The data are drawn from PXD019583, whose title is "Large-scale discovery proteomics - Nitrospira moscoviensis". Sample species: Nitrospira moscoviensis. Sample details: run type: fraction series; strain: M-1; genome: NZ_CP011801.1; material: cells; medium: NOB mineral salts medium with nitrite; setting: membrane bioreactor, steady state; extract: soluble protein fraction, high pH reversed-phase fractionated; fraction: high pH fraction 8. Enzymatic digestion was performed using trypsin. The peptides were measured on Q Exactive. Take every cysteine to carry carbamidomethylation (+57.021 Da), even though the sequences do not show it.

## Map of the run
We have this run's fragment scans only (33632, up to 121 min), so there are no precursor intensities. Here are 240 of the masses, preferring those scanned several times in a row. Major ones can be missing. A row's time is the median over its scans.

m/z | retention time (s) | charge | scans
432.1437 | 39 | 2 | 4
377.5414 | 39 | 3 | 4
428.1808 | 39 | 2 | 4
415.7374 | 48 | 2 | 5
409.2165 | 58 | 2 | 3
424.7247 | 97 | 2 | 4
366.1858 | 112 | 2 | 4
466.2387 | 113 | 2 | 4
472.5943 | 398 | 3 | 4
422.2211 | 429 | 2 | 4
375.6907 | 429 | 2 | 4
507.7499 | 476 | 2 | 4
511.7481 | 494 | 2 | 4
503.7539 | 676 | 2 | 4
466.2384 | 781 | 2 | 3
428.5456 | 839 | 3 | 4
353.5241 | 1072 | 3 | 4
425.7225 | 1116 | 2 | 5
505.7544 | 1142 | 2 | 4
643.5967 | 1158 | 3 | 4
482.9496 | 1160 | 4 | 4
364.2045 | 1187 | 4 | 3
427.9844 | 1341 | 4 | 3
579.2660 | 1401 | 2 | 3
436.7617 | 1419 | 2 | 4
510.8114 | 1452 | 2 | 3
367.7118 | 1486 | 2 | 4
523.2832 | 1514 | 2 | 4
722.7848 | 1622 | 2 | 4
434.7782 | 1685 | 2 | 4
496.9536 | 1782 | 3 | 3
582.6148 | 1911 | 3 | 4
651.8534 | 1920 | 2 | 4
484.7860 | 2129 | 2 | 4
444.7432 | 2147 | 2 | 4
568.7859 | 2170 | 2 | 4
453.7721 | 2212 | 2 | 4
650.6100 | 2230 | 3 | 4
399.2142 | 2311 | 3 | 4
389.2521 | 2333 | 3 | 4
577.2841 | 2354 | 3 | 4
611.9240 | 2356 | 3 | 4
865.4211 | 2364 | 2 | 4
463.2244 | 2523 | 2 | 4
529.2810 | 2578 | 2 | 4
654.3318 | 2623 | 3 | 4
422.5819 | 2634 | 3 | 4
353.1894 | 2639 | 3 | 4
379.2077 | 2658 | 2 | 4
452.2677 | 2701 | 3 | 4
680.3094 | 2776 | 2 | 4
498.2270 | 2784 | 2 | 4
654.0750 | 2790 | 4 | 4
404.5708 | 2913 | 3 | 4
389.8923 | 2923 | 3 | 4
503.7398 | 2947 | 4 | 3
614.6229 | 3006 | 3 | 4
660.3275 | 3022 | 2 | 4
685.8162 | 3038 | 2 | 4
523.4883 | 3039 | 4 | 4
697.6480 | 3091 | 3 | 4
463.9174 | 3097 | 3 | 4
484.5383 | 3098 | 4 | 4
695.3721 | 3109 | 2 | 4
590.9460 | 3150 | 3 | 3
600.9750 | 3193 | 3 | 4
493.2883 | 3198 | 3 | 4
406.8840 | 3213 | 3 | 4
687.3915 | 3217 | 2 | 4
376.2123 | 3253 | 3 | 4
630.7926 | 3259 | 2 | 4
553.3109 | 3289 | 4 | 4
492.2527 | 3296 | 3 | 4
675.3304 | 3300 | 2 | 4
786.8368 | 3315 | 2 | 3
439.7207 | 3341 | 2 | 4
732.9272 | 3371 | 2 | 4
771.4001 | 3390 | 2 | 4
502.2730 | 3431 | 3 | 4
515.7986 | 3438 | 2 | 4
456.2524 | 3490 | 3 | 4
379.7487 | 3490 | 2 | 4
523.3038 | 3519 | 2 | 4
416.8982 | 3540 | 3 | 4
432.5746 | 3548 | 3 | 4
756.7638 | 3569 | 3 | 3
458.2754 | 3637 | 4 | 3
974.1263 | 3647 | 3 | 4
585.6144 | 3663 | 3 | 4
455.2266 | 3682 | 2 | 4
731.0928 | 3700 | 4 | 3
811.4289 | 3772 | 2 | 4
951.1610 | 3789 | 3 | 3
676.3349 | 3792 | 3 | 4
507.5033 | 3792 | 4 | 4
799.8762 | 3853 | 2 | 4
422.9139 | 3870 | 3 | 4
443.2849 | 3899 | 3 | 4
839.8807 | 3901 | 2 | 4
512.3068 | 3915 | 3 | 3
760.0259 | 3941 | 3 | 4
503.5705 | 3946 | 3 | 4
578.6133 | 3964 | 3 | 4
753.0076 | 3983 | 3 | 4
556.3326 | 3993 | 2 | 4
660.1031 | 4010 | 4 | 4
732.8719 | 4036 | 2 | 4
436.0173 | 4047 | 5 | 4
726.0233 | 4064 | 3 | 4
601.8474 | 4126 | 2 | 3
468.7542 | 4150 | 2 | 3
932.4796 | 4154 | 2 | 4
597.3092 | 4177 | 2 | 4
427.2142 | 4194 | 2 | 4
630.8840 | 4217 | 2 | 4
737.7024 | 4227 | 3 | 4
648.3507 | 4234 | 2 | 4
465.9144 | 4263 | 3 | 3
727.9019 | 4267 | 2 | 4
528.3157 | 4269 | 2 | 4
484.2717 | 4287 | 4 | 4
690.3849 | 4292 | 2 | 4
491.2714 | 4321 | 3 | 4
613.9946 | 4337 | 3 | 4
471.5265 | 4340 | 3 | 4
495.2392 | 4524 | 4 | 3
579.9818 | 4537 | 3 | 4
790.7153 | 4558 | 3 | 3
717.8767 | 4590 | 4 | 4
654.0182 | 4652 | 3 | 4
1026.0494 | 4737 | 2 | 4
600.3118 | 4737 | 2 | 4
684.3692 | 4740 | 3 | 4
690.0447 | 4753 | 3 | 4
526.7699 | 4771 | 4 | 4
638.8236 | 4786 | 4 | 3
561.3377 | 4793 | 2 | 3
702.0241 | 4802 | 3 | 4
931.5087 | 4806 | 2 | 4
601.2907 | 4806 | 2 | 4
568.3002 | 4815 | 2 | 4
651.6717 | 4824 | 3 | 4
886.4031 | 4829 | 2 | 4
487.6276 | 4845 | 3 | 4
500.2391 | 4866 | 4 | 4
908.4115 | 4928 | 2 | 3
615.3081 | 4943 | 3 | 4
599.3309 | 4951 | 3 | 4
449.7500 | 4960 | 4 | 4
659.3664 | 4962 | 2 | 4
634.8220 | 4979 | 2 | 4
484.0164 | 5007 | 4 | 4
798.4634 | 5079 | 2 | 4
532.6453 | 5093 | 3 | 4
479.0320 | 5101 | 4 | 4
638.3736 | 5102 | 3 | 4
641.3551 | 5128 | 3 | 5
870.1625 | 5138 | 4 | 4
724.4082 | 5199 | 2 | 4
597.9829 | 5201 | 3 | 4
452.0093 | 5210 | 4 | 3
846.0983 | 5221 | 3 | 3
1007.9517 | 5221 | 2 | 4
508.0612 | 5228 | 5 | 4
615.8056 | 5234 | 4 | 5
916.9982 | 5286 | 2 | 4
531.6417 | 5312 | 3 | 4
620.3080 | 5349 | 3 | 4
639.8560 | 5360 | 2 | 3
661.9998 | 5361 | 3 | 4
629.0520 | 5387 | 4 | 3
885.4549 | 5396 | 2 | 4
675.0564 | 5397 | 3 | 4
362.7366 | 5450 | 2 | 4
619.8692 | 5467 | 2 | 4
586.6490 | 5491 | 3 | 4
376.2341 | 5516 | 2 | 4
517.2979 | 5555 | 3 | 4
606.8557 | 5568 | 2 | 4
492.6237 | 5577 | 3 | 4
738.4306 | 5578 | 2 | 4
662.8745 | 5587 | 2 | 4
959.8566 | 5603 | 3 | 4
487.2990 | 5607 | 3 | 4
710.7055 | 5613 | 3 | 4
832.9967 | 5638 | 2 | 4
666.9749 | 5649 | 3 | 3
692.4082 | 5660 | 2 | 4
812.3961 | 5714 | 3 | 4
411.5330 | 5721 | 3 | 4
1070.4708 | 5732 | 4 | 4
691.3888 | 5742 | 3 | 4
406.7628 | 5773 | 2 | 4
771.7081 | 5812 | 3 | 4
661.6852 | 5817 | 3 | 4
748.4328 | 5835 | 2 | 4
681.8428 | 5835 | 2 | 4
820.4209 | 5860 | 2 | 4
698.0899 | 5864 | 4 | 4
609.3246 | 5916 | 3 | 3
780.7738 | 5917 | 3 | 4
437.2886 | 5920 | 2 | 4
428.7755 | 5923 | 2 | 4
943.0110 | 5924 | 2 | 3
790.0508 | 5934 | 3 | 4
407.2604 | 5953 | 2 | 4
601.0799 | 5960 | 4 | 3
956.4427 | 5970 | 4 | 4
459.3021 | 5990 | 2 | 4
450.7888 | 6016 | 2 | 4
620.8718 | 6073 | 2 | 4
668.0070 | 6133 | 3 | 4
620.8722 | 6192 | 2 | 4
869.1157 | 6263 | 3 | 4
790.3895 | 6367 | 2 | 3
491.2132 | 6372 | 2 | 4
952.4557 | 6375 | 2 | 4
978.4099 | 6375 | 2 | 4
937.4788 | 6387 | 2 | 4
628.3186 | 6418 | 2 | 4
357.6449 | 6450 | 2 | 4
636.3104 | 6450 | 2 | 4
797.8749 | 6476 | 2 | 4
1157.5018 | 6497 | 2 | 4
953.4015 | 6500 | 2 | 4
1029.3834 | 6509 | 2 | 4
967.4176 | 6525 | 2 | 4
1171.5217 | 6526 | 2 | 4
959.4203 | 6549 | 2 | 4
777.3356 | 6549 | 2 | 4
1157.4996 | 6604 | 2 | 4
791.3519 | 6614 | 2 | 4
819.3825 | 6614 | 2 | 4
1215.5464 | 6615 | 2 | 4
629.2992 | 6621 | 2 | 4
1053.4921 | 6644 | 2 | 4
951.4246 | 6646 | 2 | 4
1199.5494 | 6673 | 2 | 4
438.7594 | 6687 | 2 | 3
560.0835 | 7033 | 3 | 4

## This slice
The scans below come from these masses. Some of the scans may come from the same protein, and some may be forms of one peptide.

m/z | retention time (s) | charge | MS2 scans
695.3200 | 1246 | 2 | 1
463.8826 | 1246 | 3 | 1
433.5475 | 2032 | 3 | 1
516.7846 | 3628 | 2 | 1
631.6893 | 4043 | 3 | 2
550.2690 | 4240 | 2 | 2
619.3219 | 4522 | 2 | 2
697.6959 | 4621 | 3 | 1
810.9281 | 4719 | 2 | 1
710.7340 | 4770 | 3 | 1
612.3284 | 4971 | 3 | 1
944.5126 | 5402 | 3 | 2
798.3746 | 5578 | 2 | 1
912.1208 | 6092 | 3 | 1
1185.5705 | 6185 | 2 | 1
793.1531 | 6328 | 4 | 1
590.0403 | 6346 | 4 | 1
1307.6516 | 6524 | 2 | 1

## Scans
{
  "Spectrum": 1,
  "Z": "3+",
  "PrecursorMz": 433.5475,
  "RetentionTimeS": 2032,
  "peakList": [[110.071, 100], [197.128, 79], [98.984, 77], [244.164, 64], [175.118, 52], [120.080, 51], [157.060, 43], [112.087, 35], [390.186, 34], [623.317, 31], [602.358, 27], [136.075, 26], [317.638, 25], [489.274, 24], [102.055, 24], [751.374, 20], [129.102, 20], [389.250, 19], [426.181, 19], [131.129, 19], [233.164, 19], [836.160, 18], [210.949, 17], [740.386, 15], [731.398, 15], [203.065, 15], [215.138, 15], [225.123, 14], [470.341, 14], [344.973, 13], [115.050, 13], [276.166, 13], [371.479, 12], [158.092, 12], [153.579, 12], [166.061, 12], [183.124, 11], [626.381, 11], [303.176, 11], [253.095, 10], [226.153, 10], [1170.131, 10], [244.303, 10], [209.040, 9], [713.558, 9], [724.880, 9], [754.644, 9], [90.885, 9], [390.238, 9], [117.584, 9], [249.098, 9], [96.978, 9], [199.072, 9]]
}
Top hit: SDLDHELSVQR
Assignment confidence: near certain, 99%
Peak labels:
m/z 110.071: Imm-H
m/z 175.118: y(1)
m/z 112.087: Imm-R-NH3
m/z 602.358: y(5)
m/z 489.274: y(4)
m/z 102.055: Imm-E
m/z 731.398: y(6)
m/z 203.065: b(2)
m/z 158.092: y(1)-NH3
m/z 303.176: y(2)

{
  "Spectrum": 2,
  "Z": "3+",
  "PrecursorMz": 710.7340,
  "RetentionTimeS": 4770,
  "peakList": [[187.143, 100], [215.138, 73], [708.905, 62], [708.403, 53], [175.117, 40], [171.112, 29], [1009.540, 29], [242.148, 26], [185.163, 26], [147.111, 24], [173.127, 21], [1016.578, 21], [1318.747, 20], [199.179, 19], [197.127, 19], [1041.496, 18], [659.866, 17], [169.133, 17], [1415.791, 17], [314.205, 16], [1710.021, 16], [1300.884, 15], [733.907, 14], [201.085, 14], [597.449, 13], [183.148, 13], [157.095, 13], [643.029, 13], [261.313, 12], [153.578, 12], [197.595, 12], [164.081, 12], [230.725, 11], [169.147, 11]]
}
Top hit: TLVAELSPPVLHDQGLAAGLK via the M+1 peak
Assignment confidence: very likely, 90%
Peak labels:
m/z 187.143: a(2)
m/z 215.138: b(2)
m/z 708.905: y(14)++ 13C
m/z 708.403: y(14)++
m/z 171.112: int. VA
m/z 1009.540: y(10)
m/z 242.148: int. GLA
m/z 147.111: y(1)
m/z 1318.747: y(13)
m/z 197.127: b(2)-H2O
m/z 659.866: y(13)++
m/z 1415.791: y(14)
m/z 314.205: b(3)
m/z 201.085: int. AE

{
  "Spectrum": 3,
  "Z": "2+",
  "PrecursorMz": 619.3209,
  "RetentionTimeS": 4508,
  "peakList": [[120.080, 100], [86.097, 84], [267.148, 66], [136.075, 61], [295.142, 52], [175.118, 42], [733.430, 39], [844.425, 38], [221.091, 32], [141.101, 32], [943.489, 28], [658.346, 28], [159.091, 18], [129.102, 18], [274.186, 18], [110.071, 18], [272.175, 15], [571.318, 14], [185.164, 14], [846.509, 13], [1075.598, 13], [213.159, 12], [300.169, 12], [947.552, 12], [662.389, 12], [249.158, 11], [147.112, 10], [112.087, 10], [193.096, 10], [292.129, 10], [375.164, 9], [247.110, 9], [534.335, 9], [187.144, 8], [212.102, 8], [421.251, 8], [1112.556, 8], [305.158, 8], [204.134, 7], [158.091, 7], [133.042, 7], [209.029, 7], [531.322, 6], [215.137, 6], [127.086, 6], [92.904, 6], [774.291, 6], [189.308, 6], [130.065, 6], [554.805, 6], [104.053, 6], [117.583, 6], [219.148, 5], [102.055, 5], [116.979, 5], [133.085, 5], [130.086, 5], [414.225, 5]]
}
Top hit: FFVWSPAEVR
Assignment confidence: near certain, 99%
Peak labels:
m/z 120.080: Imm-F
m/z 267.148: a(2)
m/z 295.142: b(2)
m/z 175.118: y(1)
m/z 844.425: y(7)
m/z 943.489: y(8)
m/z 658.346: y(6)
m/z 159.091: Imm-W
m/z 274.186: y(2)
m/z 571.318: y(5)
m/z 112.087: Imm-R-NH3
m/z 158.091: y(1)-NH3
m/z 102.055: Imm-E
Likely co-fragmented peptide: YGATLAQIVFR, 2+, precursor 619.85. Ions: b(2) 221.091, b(3) 292.129, y(3) 421.251, y(4) 534.335, y(6) 733.430, y(7) 846.509

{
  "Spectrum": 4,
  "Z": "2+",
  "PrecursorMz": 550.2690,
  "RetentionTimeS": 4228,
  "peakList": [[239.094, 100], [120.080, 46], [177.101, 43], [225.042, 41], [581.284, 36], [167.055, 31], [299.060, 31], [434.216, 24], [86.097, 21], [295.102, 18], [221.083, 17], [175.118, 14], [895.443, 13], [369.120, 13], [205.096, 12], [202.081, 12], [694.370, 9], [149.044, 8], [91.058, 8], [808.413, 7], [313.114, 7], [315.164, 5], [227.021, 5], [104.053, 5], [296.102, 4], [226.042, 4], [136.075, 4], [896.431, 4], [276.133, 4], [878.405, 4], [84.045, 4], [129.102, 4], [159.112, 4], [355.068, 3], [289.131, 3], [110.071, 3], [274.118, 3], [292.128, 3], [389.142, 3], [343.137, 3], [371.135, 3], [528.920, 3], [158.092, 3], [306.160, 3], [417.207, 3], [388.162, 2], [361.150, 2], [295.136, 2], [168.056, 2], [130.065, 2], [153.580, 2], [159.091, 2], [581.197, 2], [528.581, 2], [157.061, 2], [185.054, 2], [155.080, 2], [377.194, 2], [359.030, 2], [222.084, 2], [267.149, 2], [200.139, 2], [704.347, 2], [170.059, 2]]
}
Top hit: GFSNLFGAMR
Assignment confidence: near certain, 99%
Peak labels:
m/z 120.080: Imm-F
m/z 177.101: a(2)
m/z 581.284: y(5)
m/z 434.216: y(4)
m/z 86.097: Imm-L/I
m/z 175.118: y(1)
m/z 895.443: y(8)
m/z 205.096: b(2)
m/z 202.081: int. SN
m/z 694.370: y(6)
m/z 808.413: y(7)
m/z 315.164: int. SNL
m/z 104.053: Imm-M
m/z 276.133: int. FGA
m/z 878.405: y(8)-NH3
m/z 289.131: y(2)-NH3
m/z 274.118: b(3)-H2O
m/z 292.128: b(3)
m/z 389.142: b(4)-NH3
m/z 158.092: y(1)-NH3
m/z 306.160: y(2)
m/z 388.162: b(4)-H2O
m/z 377.194: y(3)

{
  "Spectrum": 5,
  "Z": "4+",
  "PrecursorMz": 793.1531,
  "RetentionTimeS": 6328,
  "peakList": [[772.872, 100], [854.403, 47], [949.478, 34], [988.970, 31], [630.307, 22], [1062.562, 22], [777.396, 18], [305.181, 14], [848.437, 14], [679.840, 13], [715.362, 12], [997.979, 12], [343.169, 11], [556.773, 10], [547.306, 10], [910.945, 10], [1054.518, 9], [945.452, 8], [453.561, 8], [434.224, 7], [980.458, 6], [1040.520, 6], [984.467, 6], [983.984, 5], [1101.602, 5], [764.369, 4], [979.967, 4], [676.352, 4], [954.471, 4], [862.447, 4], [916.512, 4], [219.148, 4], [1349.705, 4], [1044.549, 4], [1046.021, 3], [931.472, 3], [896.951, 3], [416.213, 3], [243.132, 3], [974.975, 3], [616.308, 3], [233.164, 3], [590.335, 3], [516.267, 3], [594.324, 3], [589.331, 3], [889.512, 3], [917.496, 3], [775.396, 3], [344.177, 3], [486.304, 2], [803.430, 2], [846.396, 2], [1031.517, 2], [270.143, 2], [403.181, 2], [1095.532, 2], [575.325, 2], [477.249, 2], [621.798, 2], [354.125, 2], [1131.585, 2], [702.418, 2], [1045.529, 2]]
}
Top hit: RADGREEALNFVADYLSSLITATEIESAK
Assignment confidence: near certain, 99%
Peak labels:
m/z 772.872: b(14)++
m/z 854.403: b(15)++
m/z 949.478: y(9)
m/z 988.970: b(18)-H2O++
m/z 630.307: b(11)++
m/z 1062.562: y(10)
m/z 777.396: y(7)
m/z 305.181: y(3)
m/z 848.437: y(8)
m/z 679.840: b(12)++
m/z 715.362: b(13)++
m/z 997.979: b(18)++
m/z 343.169: b(3)
m/z 556.773: b(10)++
m/z 547.306: y(5)
m/z 910.945: b(16)++
m/z 1054.518: b(19)++
m/z 945.452: b(17)-H2O++
m/z 453.561: b(12)+++
m/z 434.224: y(4)
m/z 676.352: y(6)
m/z 954.471: b(17)++
m/z 1349.705: y(13)
m/z 1044.549: y(10)-H2O
m/z 931.472: y(9)-H2O
m/z 416.213: y(4)-H2O
m/z 243.132: int. EI
m/z 344.177: int. TEI
m/z 403.181: int. TATE
m/z 621.798: b(11)-NH3++
m/z 1045.529: y(10)-NH3

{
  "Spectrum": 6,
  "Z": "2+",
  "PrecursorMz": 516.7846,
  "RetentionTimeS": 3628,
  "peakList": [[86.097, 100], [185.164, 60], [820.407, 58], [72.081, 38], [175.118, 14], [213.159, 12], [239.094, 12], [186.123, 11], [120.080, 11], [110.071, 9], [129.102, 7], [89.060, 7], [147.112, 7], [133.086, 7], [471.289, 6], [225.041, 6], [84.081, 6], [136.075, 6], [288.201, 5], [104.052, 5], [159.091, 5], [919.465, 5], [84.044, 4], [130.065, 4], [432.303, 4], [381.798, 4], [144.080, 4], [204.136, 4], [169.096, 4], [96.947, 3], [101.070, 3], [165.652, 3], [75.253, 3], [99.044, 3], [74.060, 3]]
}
Top hit: LVGGMITWR
Assignment confidence: likely, 80%
Peak labels:
m/z 86.097: Imm-L/I
m/z 185.164: a(2)
m/z 820.407: y(7)
m/z 72.081: Imm-V
m/z 175.118: y(1)
m/z 213.159: b(2)
m/z 104.052: Imm-M
m/z 159.091: Imm-W
m/z 919.465: y(8)
m/z 74.060: Imm-T

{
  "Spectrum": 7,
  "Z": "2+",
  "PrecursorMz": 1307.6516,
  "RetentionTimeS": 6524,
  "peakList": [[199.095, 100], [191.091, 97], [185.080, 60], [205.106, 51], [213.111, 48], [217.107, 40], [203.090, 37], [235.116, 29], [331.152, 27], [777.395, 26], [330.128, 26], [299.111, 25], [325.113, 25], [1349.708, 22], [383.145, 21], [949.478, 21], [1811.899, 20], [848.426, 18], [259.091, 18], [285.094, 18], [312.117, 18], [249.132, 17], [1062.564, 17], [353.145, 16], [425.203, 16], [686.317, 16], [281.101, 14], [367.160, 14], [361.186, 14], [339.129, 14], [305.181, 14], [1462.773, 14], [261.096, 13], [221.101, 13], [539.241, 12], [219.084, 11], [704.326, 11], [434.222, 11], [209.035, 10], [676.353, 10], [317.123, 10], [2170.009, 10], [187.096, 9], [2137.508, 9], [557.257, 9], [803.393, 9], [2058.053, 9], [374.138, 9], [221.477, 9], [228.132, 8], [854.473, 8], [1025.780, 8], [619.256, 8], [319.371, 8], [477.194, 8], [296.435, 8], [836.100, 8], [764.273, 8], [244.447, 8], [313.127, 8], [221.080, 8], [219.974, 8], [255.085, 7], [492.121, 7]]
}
Against scan 5, this peptide measures about 555.29 Da lighter. Shared peaks include that scan's y(3), y(4), y(6), y(7), y(8), y(9), y(10) and y(13).
Top hit: EEALNFVADYLSSLITATEIESAK
Assignment confidence: near certain, 99%
Peak labels:
m/z 777.395: y(7)
m/z 330.128: b(3)
m/z 1349.708: y(13)
m/z 949.478: y(9)
m/z 1811.899: y(17)
m/z 848.426: y(8)
m/z 259.091: b(2)
m/z 312.117: b(3)-H2O
m/z 1062.564: y(10)
m/z 425.203: b(4)-H2O
m/z 686.317: b(6)-H2O
m/z 361.186: int. NFV
m/z 305.181: y(3)
m/z 539.241: b(5)-H2O
m/z 704.326: b(6)
m/z 434.222: y(4)
m/z 676.353: y(6)
m/z 557.257: b(5)
m/z 803.393: b(7)
m/z 2058.053: y(19)

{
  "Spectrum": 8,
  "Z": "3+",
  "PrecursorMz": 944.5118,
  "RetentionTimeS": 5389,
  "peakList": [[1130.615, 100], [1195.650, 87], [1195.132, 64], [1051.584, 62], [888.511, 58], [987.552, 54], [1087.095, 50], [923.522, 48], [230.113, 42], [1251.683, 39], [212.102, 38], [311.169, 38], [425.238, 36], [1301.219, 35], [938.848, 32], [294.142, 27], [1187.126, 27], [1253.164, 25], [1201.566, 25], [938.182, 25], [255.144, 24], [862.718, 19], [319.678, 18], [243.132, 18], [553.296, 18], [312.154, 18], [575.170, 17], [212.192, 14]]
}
Top hit: QTVLESAQQAGVAVLVNRPLNAMPAPR via the M+1 peak
Assignment confidence: very likely, 90%
Peak labels:
m/z 1130.615: b(22)++
m/z 1195.132: y(23)++
m/z 1051.584: y(20)++
m/z 987.552: y(19)++
m/z 1087.095: y(21)++
m/z 923.522: y(18)++
m/z 230.113: b(2)
m/z 1251.683: y(24)++
m/z 212.102: b(2)-H2O
m/z 311.169: b(3)-H2O
m/z 425.238: b(4)-NH3
m/z 1301.219: y(25)++
m/z 1187.126: b(23)-H2O++
m/z 938.182: prec-H2O+++
m/z 255.144: y(2)-NH3
m/z 243.132: int. LE
m/z 553.296: b(5)-H2O
m/z 312.154: b(3)-NH3

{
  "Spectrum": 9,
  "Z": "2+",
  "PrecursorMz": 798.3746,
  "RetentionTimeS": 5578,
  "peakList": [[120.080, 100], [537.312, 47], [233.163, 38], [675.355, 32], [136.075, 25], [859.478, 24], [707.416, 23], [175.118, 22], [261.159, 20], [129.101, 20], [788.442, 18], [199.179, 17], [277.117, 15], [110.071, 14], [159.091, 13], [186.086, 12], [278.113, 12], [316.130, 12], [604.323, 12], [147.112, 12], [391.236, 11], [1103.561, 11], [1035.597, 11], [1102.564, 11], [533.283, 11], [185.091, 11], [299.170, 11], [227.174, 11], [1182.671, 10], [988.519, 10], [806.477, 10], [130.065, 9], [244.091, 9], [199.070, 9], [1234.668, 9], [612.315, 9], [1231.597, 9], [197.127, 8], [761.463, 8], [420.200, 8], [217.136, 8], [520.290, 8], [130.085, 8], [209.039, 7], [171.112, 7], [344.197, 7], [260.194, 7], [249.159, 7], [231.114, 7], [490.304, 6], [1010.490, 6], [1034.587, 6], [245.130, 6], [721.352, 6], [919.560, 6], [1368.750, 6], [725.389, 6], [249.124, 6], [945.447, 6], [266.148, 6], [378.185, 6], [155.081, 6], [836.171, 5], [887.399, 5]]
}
Top hit: ESFENEAIAALMNR via the M+1 peak
Assignment confidence: near certain, 99%
Peak labels:
m/z 120.080: Imm-F
m/z 675.355: y(6)
m/z 859.478: y(8)
m/z 175.118: y(1)
m/z 788.442: y(7)
m/z 604.323: y(5)
m/z 1103.561: y(10) 13C
m/z 1102.564: y(10)
m/z 533.283: y(4)
m/z 988.519: y(9)
m/z 199.070: b(2)-H2O
m/z 1231.597: y(11)
m/z 420.200: y(3)

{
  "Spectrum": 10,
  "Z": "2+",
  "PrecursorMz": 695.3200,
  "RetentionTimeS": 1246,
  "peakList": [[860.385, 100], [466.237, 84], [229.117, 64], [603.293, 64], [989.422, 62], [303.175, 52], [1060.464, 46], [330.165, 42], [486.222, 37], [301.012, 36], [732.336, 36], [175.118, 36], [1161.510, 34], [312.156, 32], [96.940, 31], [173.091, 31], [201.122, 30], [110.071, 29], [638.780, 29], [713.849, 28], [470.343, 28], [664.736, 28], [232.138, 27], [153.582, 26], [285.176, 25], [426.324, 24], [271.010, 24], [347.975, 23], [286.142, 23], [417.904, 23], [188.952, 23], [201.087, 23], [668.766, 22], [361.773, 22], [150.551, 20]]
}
Top hit: IDTAEQEHYAGR
Assignment confidence: near certain, 99%
Peak labels:
m/z 860.385: y(7)
m/z 466.237: y(4)
m/z 229.117: b(2)
m/z 603.293: y(5)
m/z 989.422: y(8)
m/z 303.175: y(3)
m/z 1060.464: y(9)
m/z 330.165: b(3)
m/z 486.222: y(8)-H2O++
m/z 732.336: y(6)
m/z 175.118: y(1)
m/z 1161.510: y(10)
m/z 312.156: b(3)-H2O
m/z 173.091: int. TA
m/z 201.122: a(2)
m/z 110.071: Imm-H
m/z 638.780: y(11)++
m/z 232.138: y(2)

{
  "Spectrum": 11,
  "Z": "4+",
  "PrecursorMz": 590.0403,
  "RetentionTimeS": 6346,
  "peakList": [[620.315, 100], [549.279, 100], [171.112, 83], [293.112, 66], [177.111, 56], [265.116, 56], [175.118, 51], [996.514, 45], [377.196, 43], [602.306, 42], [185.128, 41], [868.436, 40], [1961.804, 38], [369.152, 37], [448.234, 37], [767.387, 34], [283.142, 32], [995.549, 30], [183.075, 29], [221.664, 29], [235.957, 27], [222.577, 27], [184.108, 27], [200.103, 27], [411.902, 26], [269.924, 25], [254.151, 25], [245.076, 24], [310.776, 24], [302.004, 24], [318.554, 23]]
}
Top hit: AVTSFYNLVYEAQTFATAMAR via the M+3 peak
Assignment confidence: likely, 65%
Competing matches: AVTSFYN[+0.9840]LVYEAQTFATAMAR via the M+2 peak (long shot, 20%)
The 1 Da shift has two readings: isotope or deamidation.
Peak labels under the best match:
m/z 620.315: y(6)
m/z 549.279: y(5)
m/z 171.112: b(2)
m/z 293.112: int. YE
m/z 265.116: int. YE-CO
m/z 175.118: y(1)
m/z 377.196: y(3)
m/z 602.306: y(6)-H2O
m/z 868.436: y(8)
m/z 448.234: y(4)
m/z 767.387: y(7)
m/z 200.103: int. AQ
m/z 254.151: b(3)-H2O

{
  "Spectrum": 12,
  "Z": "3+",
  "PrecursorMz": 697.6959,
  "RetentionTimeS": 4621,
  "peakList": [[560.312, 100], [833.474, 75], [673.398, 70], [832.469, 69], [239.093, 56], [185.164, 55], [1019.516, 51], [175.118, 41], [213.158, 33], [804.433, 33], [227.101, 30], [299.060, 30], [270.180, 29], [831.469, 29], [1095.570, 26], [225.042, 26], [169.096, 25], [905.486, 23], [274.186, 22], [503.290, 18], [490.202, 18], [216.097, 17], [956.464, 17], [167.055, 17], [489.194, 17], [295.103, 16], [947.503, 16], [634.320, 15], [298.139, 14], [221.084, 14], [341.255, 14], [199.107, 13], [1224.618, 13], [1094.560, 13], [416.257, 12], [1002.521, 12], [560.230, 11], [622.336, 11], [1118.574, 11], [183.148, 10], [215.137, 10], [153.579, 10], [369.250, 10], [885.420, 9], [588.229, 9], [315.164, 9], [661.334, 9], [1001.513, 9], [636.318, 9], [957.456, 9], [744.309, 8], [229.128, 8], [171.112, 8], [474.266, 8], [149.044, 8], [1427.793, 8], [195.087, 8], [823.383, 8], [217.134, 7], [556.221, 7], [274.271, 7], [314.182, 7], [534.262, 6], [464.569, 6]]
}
Top hit: no peptide assigned

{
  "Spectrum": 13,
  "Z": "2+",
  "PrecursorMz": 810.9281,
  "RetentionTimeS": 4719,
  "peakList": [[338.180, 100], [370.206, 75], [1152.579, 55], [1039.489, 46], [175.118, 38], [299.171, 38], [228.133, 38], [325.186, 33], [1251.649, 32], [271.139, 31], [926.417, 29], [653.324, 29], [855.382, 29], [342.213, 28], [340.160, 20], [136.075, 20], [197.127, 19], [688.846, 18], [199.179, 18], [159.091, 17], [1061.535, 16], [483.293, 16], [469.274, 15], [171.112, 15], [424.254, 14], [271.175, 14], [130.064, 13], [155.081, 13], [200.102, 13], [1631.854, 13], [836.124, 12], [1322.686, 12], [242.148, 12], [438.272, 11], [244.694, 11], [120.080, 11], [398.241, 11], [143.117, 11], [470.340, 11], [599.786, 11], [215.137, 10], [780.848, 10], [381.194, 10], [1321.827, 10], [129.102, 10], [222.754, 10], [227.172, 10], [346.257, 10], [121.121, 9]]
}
Top hit: VAGAAVIIASDISDYR
Assignment confidence: near certain, 99%
Peak labels:
m/z 338.180: y(2)
m/z 370.206: b(5)
m/z 1152.579: y(10)
m/z 1039.489: y(9)
m/z 175.118: y(1)
m/z 299.171: b(4)
m/z 228.133: b(3)
m/z 1251.649: y(11)
m/z 271.139: int. AGAA
m/z 926.417: y(8)
m/z 653.324: y(5)
m/z 855.382: y(7)
m/z 342.213: a(5)
m/z 136.075: Imm-Y
m/z 688.846: y(13)-NH3++
m/z 199.179: int. II-CO
m/z 469.274: b(6)
m/z 171.112: b(2)
m/z 271.175: a(4)
m/z 200.102: int. AGA
m/z 1322.686: y(12)
m/z 242.148: int. AAV
m/z 143.117: a(2)
m/z 227.172: int. II

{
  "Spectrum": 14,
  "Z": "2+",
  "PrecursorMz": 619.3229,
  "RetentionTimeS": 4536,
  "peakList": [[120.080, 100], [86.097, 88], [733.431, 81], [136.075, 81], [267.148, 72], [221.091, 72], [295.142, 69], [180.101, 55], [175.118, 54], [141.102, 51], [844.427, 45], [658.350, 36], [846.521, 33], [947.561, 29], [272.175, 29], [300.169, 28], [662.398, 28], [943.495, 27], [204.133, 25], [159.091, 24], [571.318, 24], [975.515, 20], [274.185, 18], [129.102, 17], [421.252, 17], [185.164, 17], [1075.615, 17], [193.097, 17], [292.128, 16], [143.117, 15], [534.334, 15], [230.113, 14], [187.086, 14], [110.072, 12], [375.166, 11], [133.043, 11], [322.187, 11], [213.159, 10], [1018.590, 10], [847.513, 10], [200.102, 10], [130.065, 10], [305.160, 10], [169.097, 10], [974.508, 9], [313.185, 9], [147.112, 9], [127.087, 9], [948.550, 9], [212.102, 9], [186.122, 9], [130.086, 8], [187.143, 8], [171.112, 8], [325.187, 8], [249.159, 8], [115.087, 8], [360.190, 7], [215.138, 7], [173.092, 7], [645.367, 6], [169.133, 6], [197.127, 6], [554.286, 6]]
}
The same precursor as scan 3 and at about the same time. Recurring here: scan 3's b(2), y(1), y(2), y(5), y(6), y(7) and y(8).
Top hit: FFVWSPAEVR
Assignment confidence: very likely, 90%
Peak labels:
m/z 120.080: Imm-F
m/z 267.148: a(2)
m/z 295.142: b(2)
m/z 175.118: y(1)
m/z 844.427: y(7)
m/z 658.350: y(6)
m/z 943.495: y(8)
m/z 159.091: Imm-W
m/z 571.318: y(5)
m/z 274.185: y(2)
m/z 554.286: y(5)-NH3
Likely co-fragmented peptide: YGATLAQIVFR, 2+, precursor 619.85. Ions: b(2) 221.091, b(3) 292.128, y(2) 322.187, y(3) 421.252, y(4) 534.334, y(5) 662.398, y(6) 733.431, y(8) 947.561, y(10) 1075.615

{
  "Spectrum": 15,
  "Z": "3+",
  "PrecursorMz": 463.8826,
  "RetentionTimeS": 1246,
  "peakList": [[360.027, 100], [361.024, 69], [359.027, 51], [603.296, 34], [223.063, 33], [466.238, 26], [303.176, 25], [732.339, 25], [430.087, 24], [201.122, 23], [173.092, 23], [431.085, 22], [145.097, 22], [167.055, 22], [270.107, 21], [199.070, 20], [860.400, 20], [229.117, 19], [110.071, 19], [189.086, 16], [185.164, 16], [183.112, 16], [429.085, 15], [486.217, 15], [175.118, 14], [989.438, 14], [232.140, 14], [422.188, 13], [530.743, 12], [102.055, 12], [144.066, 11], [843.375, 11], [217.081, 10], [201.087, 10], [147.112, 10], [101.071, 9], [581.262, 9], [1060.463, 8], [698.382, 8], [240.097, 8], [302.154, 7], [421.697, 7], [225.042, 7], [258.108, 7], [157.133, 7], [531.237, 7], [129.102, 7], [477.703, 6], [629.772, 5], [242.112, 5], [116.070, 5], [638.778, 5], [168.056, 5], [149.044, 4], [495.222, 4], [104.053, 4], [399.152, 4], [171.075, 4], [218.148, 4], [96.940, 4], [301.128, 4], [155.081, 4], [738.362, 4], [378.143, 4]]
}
Same neutral mass as scan 10, in a different charge state and at about the same time. Recurring here: scan 10's y(2), y(3), y(4), y(5), y(6), y(7), y(8) and y(11)++.
Top hit: IDTAEQEHYAGR
Assignment confidence: near certain, 99%
Peak labels:
m/z 603.296: y(5)
m/z 466.238: y(4)
m/z 303.176: y(3)
m/z 732.339: y(6)
m/z 201.122: a(2)
m/z 860.400: y(7)
m/z 229.117: b(2)
m/z 110.071: Imm-H
m/z 486.217: y(8)-H2O++
m/z 175.118: y(1)
m/z 989.438: y(8)
m/z 232.140: y(2)
m/z 422.188: y(7)-NH3++
m/z 530.743: y(9)++
m/z 102.055: Imm-E
m/z 843.375: y(7)-NH3
m/z 101.071: Imm-Q
m/z 581.262: y(10)++
m/z 302.154: y(5)++
m/z 421.697: y(7)-H2O++
m/z 629.772: y(11)-H2O++
m/z 638.778: y(11)++
m/z 495.222: y(8)++

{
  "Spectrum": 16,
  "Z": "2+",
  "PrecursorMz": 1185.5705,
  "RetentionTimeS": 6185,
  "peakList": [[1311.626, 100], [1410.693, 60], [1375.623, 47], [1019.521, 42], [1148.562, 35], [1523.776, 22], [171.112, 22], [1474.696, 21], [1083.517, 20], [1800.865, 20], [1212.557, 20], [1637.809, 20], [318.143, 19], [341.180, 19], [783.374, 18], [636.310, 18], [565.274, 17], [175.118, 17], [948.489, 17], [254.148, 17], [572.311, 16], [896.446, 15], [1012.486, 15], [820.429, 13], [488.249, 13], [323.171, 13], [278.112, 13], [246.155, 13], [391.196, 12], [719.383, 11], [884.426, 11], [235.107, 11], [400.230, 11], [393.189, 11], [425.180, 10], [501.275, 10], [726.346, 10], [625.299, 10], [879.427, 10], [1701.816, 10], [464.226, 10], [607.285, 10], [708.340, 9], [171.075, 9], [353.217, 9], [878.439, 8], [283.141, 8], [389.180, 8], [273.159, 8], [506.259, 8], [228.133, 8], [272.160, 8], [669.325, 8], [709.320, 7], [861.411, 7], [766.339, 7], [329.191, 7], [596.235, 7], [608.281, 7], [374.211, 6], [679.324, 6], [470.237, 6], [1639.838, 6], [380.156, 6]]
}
Top hit: AVTSFYNLVYEAQTFATAM[+15.9949]AR
Assignment confidence: near certain, 99%
Peak labels:
m/z 1311.626: y(12)-CH4SO
m/z 1410.693: y(13)-CH4SO
m/z 1375.623: y(12)
m/z 1019.521: y(10)-CH4SO
m/z 1148.562: y(11)-CH4SO
m/z 1523.776: y(14)-CH4SO
m/z 171.112: b(2)
m/z 1474.696: y(13)
m/z 1083.517: y(10)
m/z 1212.557: y(11)
m/z 341.180: b(4)-H2O
m/z 636.310: y(6)
m/z 565.274: y(5)
m/z 175.118: y(1)
m/z 948.489: y(9)-CH4SO
m/z 254.148: b(3)-H2O
m/z 572.311: y(6)-CH4SO
m/z 896.446: b(8)
m/z 1012.486: y(9)
m/z 820.429: y(8)-CH4SO
m/z 488.249: b(5)-H2O
m/z 246.155: y(2)
m/z 391.196: int. YNL
m/z 719.383: y(7)-CH4SO
m/z 884.426: y(8)
m/z 400.230: y(4)-CH4SO
m/z 393.189: y(3)
m/z 425.180: int. FYN
m/z 501.275: y(5)-CH4SO
m/z 879.427: b(8)-NH3
m/z 1701.816: y(15)
m/z 464.226: y(4)
m/z 878.439: b(8)-H2O
m/z 506.259: b(5)
m/z 272.160: b(3)
m/z 669.325: b(6)
m/z 766.339: b(7)-NH3
m/z 329.191: y(3)-CH4SO

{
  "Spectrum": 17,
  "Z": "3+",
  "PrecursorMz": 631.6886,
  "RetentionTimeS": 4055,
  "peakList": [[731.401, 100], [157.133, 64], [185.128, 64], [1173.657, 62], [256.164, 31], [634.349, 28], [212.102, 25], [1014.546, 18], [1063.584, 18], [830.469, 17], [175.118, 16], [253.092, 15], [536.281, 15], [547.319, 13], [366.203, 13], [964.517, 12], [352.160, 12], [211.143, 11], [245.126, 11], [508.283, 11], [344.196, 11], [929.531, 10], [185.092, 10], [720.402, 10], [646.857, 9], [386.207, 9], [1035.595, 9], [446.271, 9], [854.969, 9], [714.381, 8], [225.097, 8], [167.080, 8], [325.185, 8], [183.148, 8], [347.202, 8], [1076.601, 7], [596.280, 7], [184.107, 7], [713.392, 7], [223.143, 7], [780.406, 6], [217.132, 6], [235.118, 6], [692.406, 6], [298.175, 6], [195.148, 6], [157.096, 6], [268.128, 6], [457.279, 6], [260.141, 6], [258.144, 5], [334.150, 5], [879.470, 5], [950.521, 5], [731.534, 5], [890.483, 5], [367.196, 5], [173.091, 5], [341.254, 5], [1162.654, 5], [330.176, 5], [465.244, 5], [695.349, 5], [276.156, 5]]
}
Top hit: LAALVDHPFVVPSTVTAR
Assignment confidence: near certain, 99%
Peak labels:
m/z 731.401: y(7)
m/z 157.133: a(2)
m/z 185.128: b(2)
m/z 1173.657: y(11)
m/z 256.164: b(3)
m/z 634.349: y(6)
m/z 1063.584: b(10)
m/z 830.469: y(8)
m/z 175.118: y(1)
m/z 253.092: int. DH
m/z 547.319: y(5)
m/z 366.203: y(7)++
m/z 964.517: b(9)
m/z 352.160: int. VDH
m/z 245.126: int. PF
m/z 344.196: int. PFV
m/z 929.531: y(9)
m/z 185.092: int. PS
m/z 720.402: b(7)
m/z 646.857: y(12)-H2O++
m/z 1035.595: a(10)
m/z 446.271: y(4)
m/z 854.969: y(16)++
m/z 714.381: y(7)-NH3
m/z 225.097: int. DH-CO
m/z 167.080: int. PS-H2O
m/z 347.202: y(3)
m/z 1076.601: y(10)
m/z 217.132: int. PF-CO
m/z 235.118: int. HP
m/z 692.406: a(7)
m/z 157.096: int. PS-CO
m/z 890.483: y(17)++
m/z 173.091: int. TA
m/z 1162.654: b(11)
m/z 330.176: y(3)-NH3
m/z 465.244: int. LVDH

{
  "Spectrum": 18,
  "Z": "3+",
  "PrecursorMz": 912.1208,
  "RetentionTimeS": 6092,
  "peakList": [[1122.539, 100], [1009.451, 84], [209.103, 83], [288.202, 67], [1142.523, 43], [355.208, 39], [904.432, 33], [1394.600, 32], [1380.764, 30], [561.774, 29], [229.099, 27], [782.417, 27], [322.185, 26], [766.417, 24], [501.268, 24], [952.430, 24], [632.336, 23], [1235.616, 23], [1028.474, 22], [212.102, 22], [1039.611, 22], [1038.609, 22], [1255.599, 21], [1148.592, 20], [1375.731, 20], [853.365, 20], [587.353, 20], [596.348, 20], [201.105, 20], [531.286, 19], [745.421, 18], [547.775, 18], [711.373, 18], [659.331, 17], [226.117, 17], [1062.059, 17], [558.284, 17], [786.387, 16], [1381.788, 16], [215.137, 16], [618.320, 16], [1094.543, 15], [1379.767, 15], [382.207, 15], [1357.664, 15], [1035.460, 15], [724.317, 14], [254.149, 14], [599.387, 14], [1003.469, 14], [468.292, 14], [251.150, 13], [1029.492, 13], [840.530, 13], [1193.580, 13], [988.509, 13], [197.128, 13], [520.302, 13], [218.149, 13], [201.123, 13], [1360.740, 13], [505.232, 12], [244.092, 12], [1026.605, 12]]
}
Top hit: IATDAHDEVGLLAATLNDMADQLHAK via the M+1 peak
Assignment confidence: very likely, 90%
Peak labels:
m/z 1122.539: b(11)
m/z 1009.451: b(10)
m/z 1142.523: y(10)
m/z 355.208: y(3)
m/z 561.774: b(11)++
m/z 782.417: y(7)
m/z 322.185: int. LHA
m/z 952.430: b(9)
m/z 1235.616: b(12)
m/z 1028.474: y(9)
m/z 1255.599: y(11)
m/z 853.365: b(8)
m/z 596.348: y(5)
m/z 711.373: y(6)
m/z 618.320: b(12)++
m/z 1094.543: a(11)
m/z 724.317: b(7)
m/z 1003.469: b(20)-NH3++
m/z 468.292: y(4)
m/z 218.149: y(2)
m/z 201.123: y(2)-NH3
m/z 505.232: b(10)++

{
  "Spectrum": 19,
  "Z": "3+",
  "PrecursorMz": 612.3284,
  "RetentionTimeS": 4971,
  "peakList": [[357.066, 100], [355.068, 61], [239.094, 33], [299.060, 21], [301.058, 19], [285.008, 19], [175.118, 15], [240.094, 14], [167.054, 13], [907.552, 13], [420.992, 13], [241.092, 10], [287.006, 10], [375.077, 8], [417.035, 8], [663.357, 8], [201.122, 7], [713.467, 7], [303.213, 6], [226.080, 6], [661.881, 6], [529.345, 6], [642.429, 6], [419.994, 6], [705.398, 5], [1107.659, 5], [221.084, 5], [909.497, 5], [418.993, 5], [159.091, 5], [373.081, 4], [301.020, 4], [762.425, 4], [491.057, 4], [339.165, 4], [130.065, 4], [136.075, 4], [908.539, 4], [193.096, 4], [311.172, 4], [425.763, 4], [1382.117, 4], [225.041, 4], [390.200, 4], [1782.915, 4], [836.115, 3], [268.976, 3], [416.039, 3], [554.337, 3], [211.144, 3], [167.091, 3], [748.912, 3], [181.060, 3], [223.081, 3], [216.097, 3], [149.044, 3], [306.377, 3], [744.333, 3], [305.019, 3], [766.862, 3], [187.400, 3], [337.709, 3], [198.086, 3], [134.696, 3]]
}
Top hit: [-17.0265]-QNLSSSQSLGHALGLALR
Assignment confidence: near certain, 99%
Peak labels:
m/z 175.118: y(1)
m/z 907.552: y(9)
m/z 713.467: y(7)
m/z 226.080: b(2)
m/z 661.881: y(13)++
m/z 529.345: y(5)
m/z 642.429: y(6)
m/z 705.398: y(14)++
m/z 1107.659: y(11)
m/z 339.165: b(3)
m/z 311.172: a(3)
m/z 425.763: y(8)++
m/z 554.337: y(11)++
m/z 748.912: y(15)++
m/z 198.086: a(2)

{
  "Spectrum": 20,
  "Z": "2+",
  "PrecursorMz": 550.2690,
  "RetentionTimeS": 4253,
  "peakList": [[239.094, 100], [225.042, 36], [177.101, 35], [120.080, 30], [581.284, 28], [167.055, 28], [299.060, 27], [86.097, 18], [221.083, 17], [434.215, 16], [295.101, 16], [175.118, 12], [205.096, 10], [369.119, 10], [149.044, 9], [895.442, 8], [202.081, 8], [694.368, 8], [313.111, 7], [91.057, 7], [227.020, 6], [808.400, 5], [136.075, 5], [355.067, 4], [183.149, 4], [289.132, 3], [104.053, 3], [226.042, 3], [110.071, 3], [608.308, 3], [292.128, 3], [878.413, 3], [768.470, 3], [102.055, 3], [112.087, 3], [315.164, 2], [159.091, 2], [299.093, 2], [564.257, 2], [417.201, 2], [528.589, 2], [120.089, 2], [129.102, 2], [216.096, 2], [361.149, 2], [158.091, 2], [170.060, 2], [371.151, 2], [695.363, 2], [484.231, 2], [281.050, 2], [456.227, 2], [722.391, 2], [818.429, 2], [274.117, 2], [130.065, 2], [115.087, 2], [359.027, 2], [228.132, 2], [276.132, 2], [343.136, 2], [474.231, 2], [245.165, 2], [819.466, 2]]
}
The same precursor as scan 4 and at about the same time. The peaks in common include that scan's b(2), b(3), y(1), y(4), y(5), y(6) and y(8).
Top hit: GFSNLFGAMR
Assignment confidence: near certain, 99%
Peak labels:
m/z 177.101: a(2)
m/z 120.080: Imm-F
m/z 581.284: y(5)
m/z 86.097: Imm-L/I
m/z 434.215: y(4)
m/z 175.118: y(1)
m/z 205.096: b(2)
m/z 895.442: y(8)
m/z 694.368: y(6)
m/z 289.132: y(2)-NH3
m/z 104.053: Imm-M
m/z 292.128: b(3)
m/z 878.413: y(8)-NH3
m/z 112.087: Imm-R-NH3
m/z 315.164: int. SNL
m/z 564.257: y(5)-NH3
m/z 158.091: y(1)-NH3
m/z 274.117: b(3)-H2O
m/z 276.132: int. FGA

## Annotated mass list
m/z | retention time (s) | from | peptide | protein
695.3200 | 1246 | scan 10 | IDTAEQEHYAGR | Uncharacterized protein (A0A0K2G6U1)
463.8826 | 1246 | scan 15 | IDTAEQEHYAGR | Uncharacterized protein (A0A0K2G6U1)
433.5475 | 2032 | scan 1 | SDLDHELSVQR | Uncharacterized protein (A0A0K2G6U1)
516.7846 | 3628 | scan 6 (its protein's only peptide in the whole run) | LVGGMITWR (uncertain) | histidine kinase (A0A0K2GDR7), if the peptide is right (rests on one peptide)
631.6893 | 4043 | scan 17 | LAALVDHPFVVPSTVTAR | gmhA
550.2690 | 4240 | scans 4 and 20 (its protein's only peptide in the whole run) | GFSNLFGAMR | EfeO-type cupredoxin-like domain-containing protein (A0A0K2GH47) (rests on one peptide)
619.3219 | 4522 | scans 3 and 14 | FFVWSPAEVR | DUF255 domain-containing protein (A0A0K2GD45)
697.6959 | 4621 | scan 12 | unknown | -
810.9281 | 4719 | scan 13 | VAGAAVIIASDISDYR | tdh
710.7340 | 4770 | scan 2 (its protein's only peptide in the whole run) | TLVAELSPPVLHDQGLAAGLK via the M+1 peak | histidine kinase (A0A0K2GDR7) (rests on one peptide)
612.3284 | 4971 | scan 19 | [-17.0265]-QNLSSSQSLGHALGLALR | Putative Proteasome, alpha subunit (A0A0K2G8P9)
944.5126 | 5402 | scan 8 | QTVLESAQQAGVAVLVNRPLNAMPAPR via the M+1 peak | DUF255 domain-containing protein (A0A0K2GD45)
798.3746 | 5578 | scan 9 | ESFENEAIAALMNR via the M+1 peak | DUF255 domain-containing protein (A0A0K2GD45)
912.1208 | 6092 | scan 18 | IATDAHDEVGLLAATLNDMADQLHAK via the M+1 peak | histidine kinase (A0A0K2G890)
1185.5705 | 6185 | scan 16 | AVTSFYNLVYEAQTFATAM[+15.9949]AR | Uncharacterized protein (A0A0K2G6U1)
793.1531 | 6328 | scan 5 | RADGREEALNFVADYLSSLITATEIESAK | Uncharacterized protein (A0A0K2G6U1)
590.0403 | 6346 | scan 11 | AVTSFYNLVYEAQTFATAMAR via the M+3 peak (uncertain) | Uncharacterized protein (A0A0K2G6U1)
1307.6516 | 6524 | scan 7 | EEALNFVADYLSSLITATEIESAK | Uncharacterized protein (A0A0K2G6U1)

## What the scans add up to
- Scans 1, 5, 7, 10, 11, 15 and 16: 5 peptides of Uncharacterized protein (NITMOv2_0252, A0A0K2G6U1). These scans cover residues 8-40, 75-85 and 91-119 of its 122 residues.
- Scans 3, 8, 9 and 14: 3 peptides of DUF255 domain-containing protein (NITMOv2_2100, A0A0K2GD45). These scans cover residues 66-79, 333-342 and 990-1016 of its 1224 residues.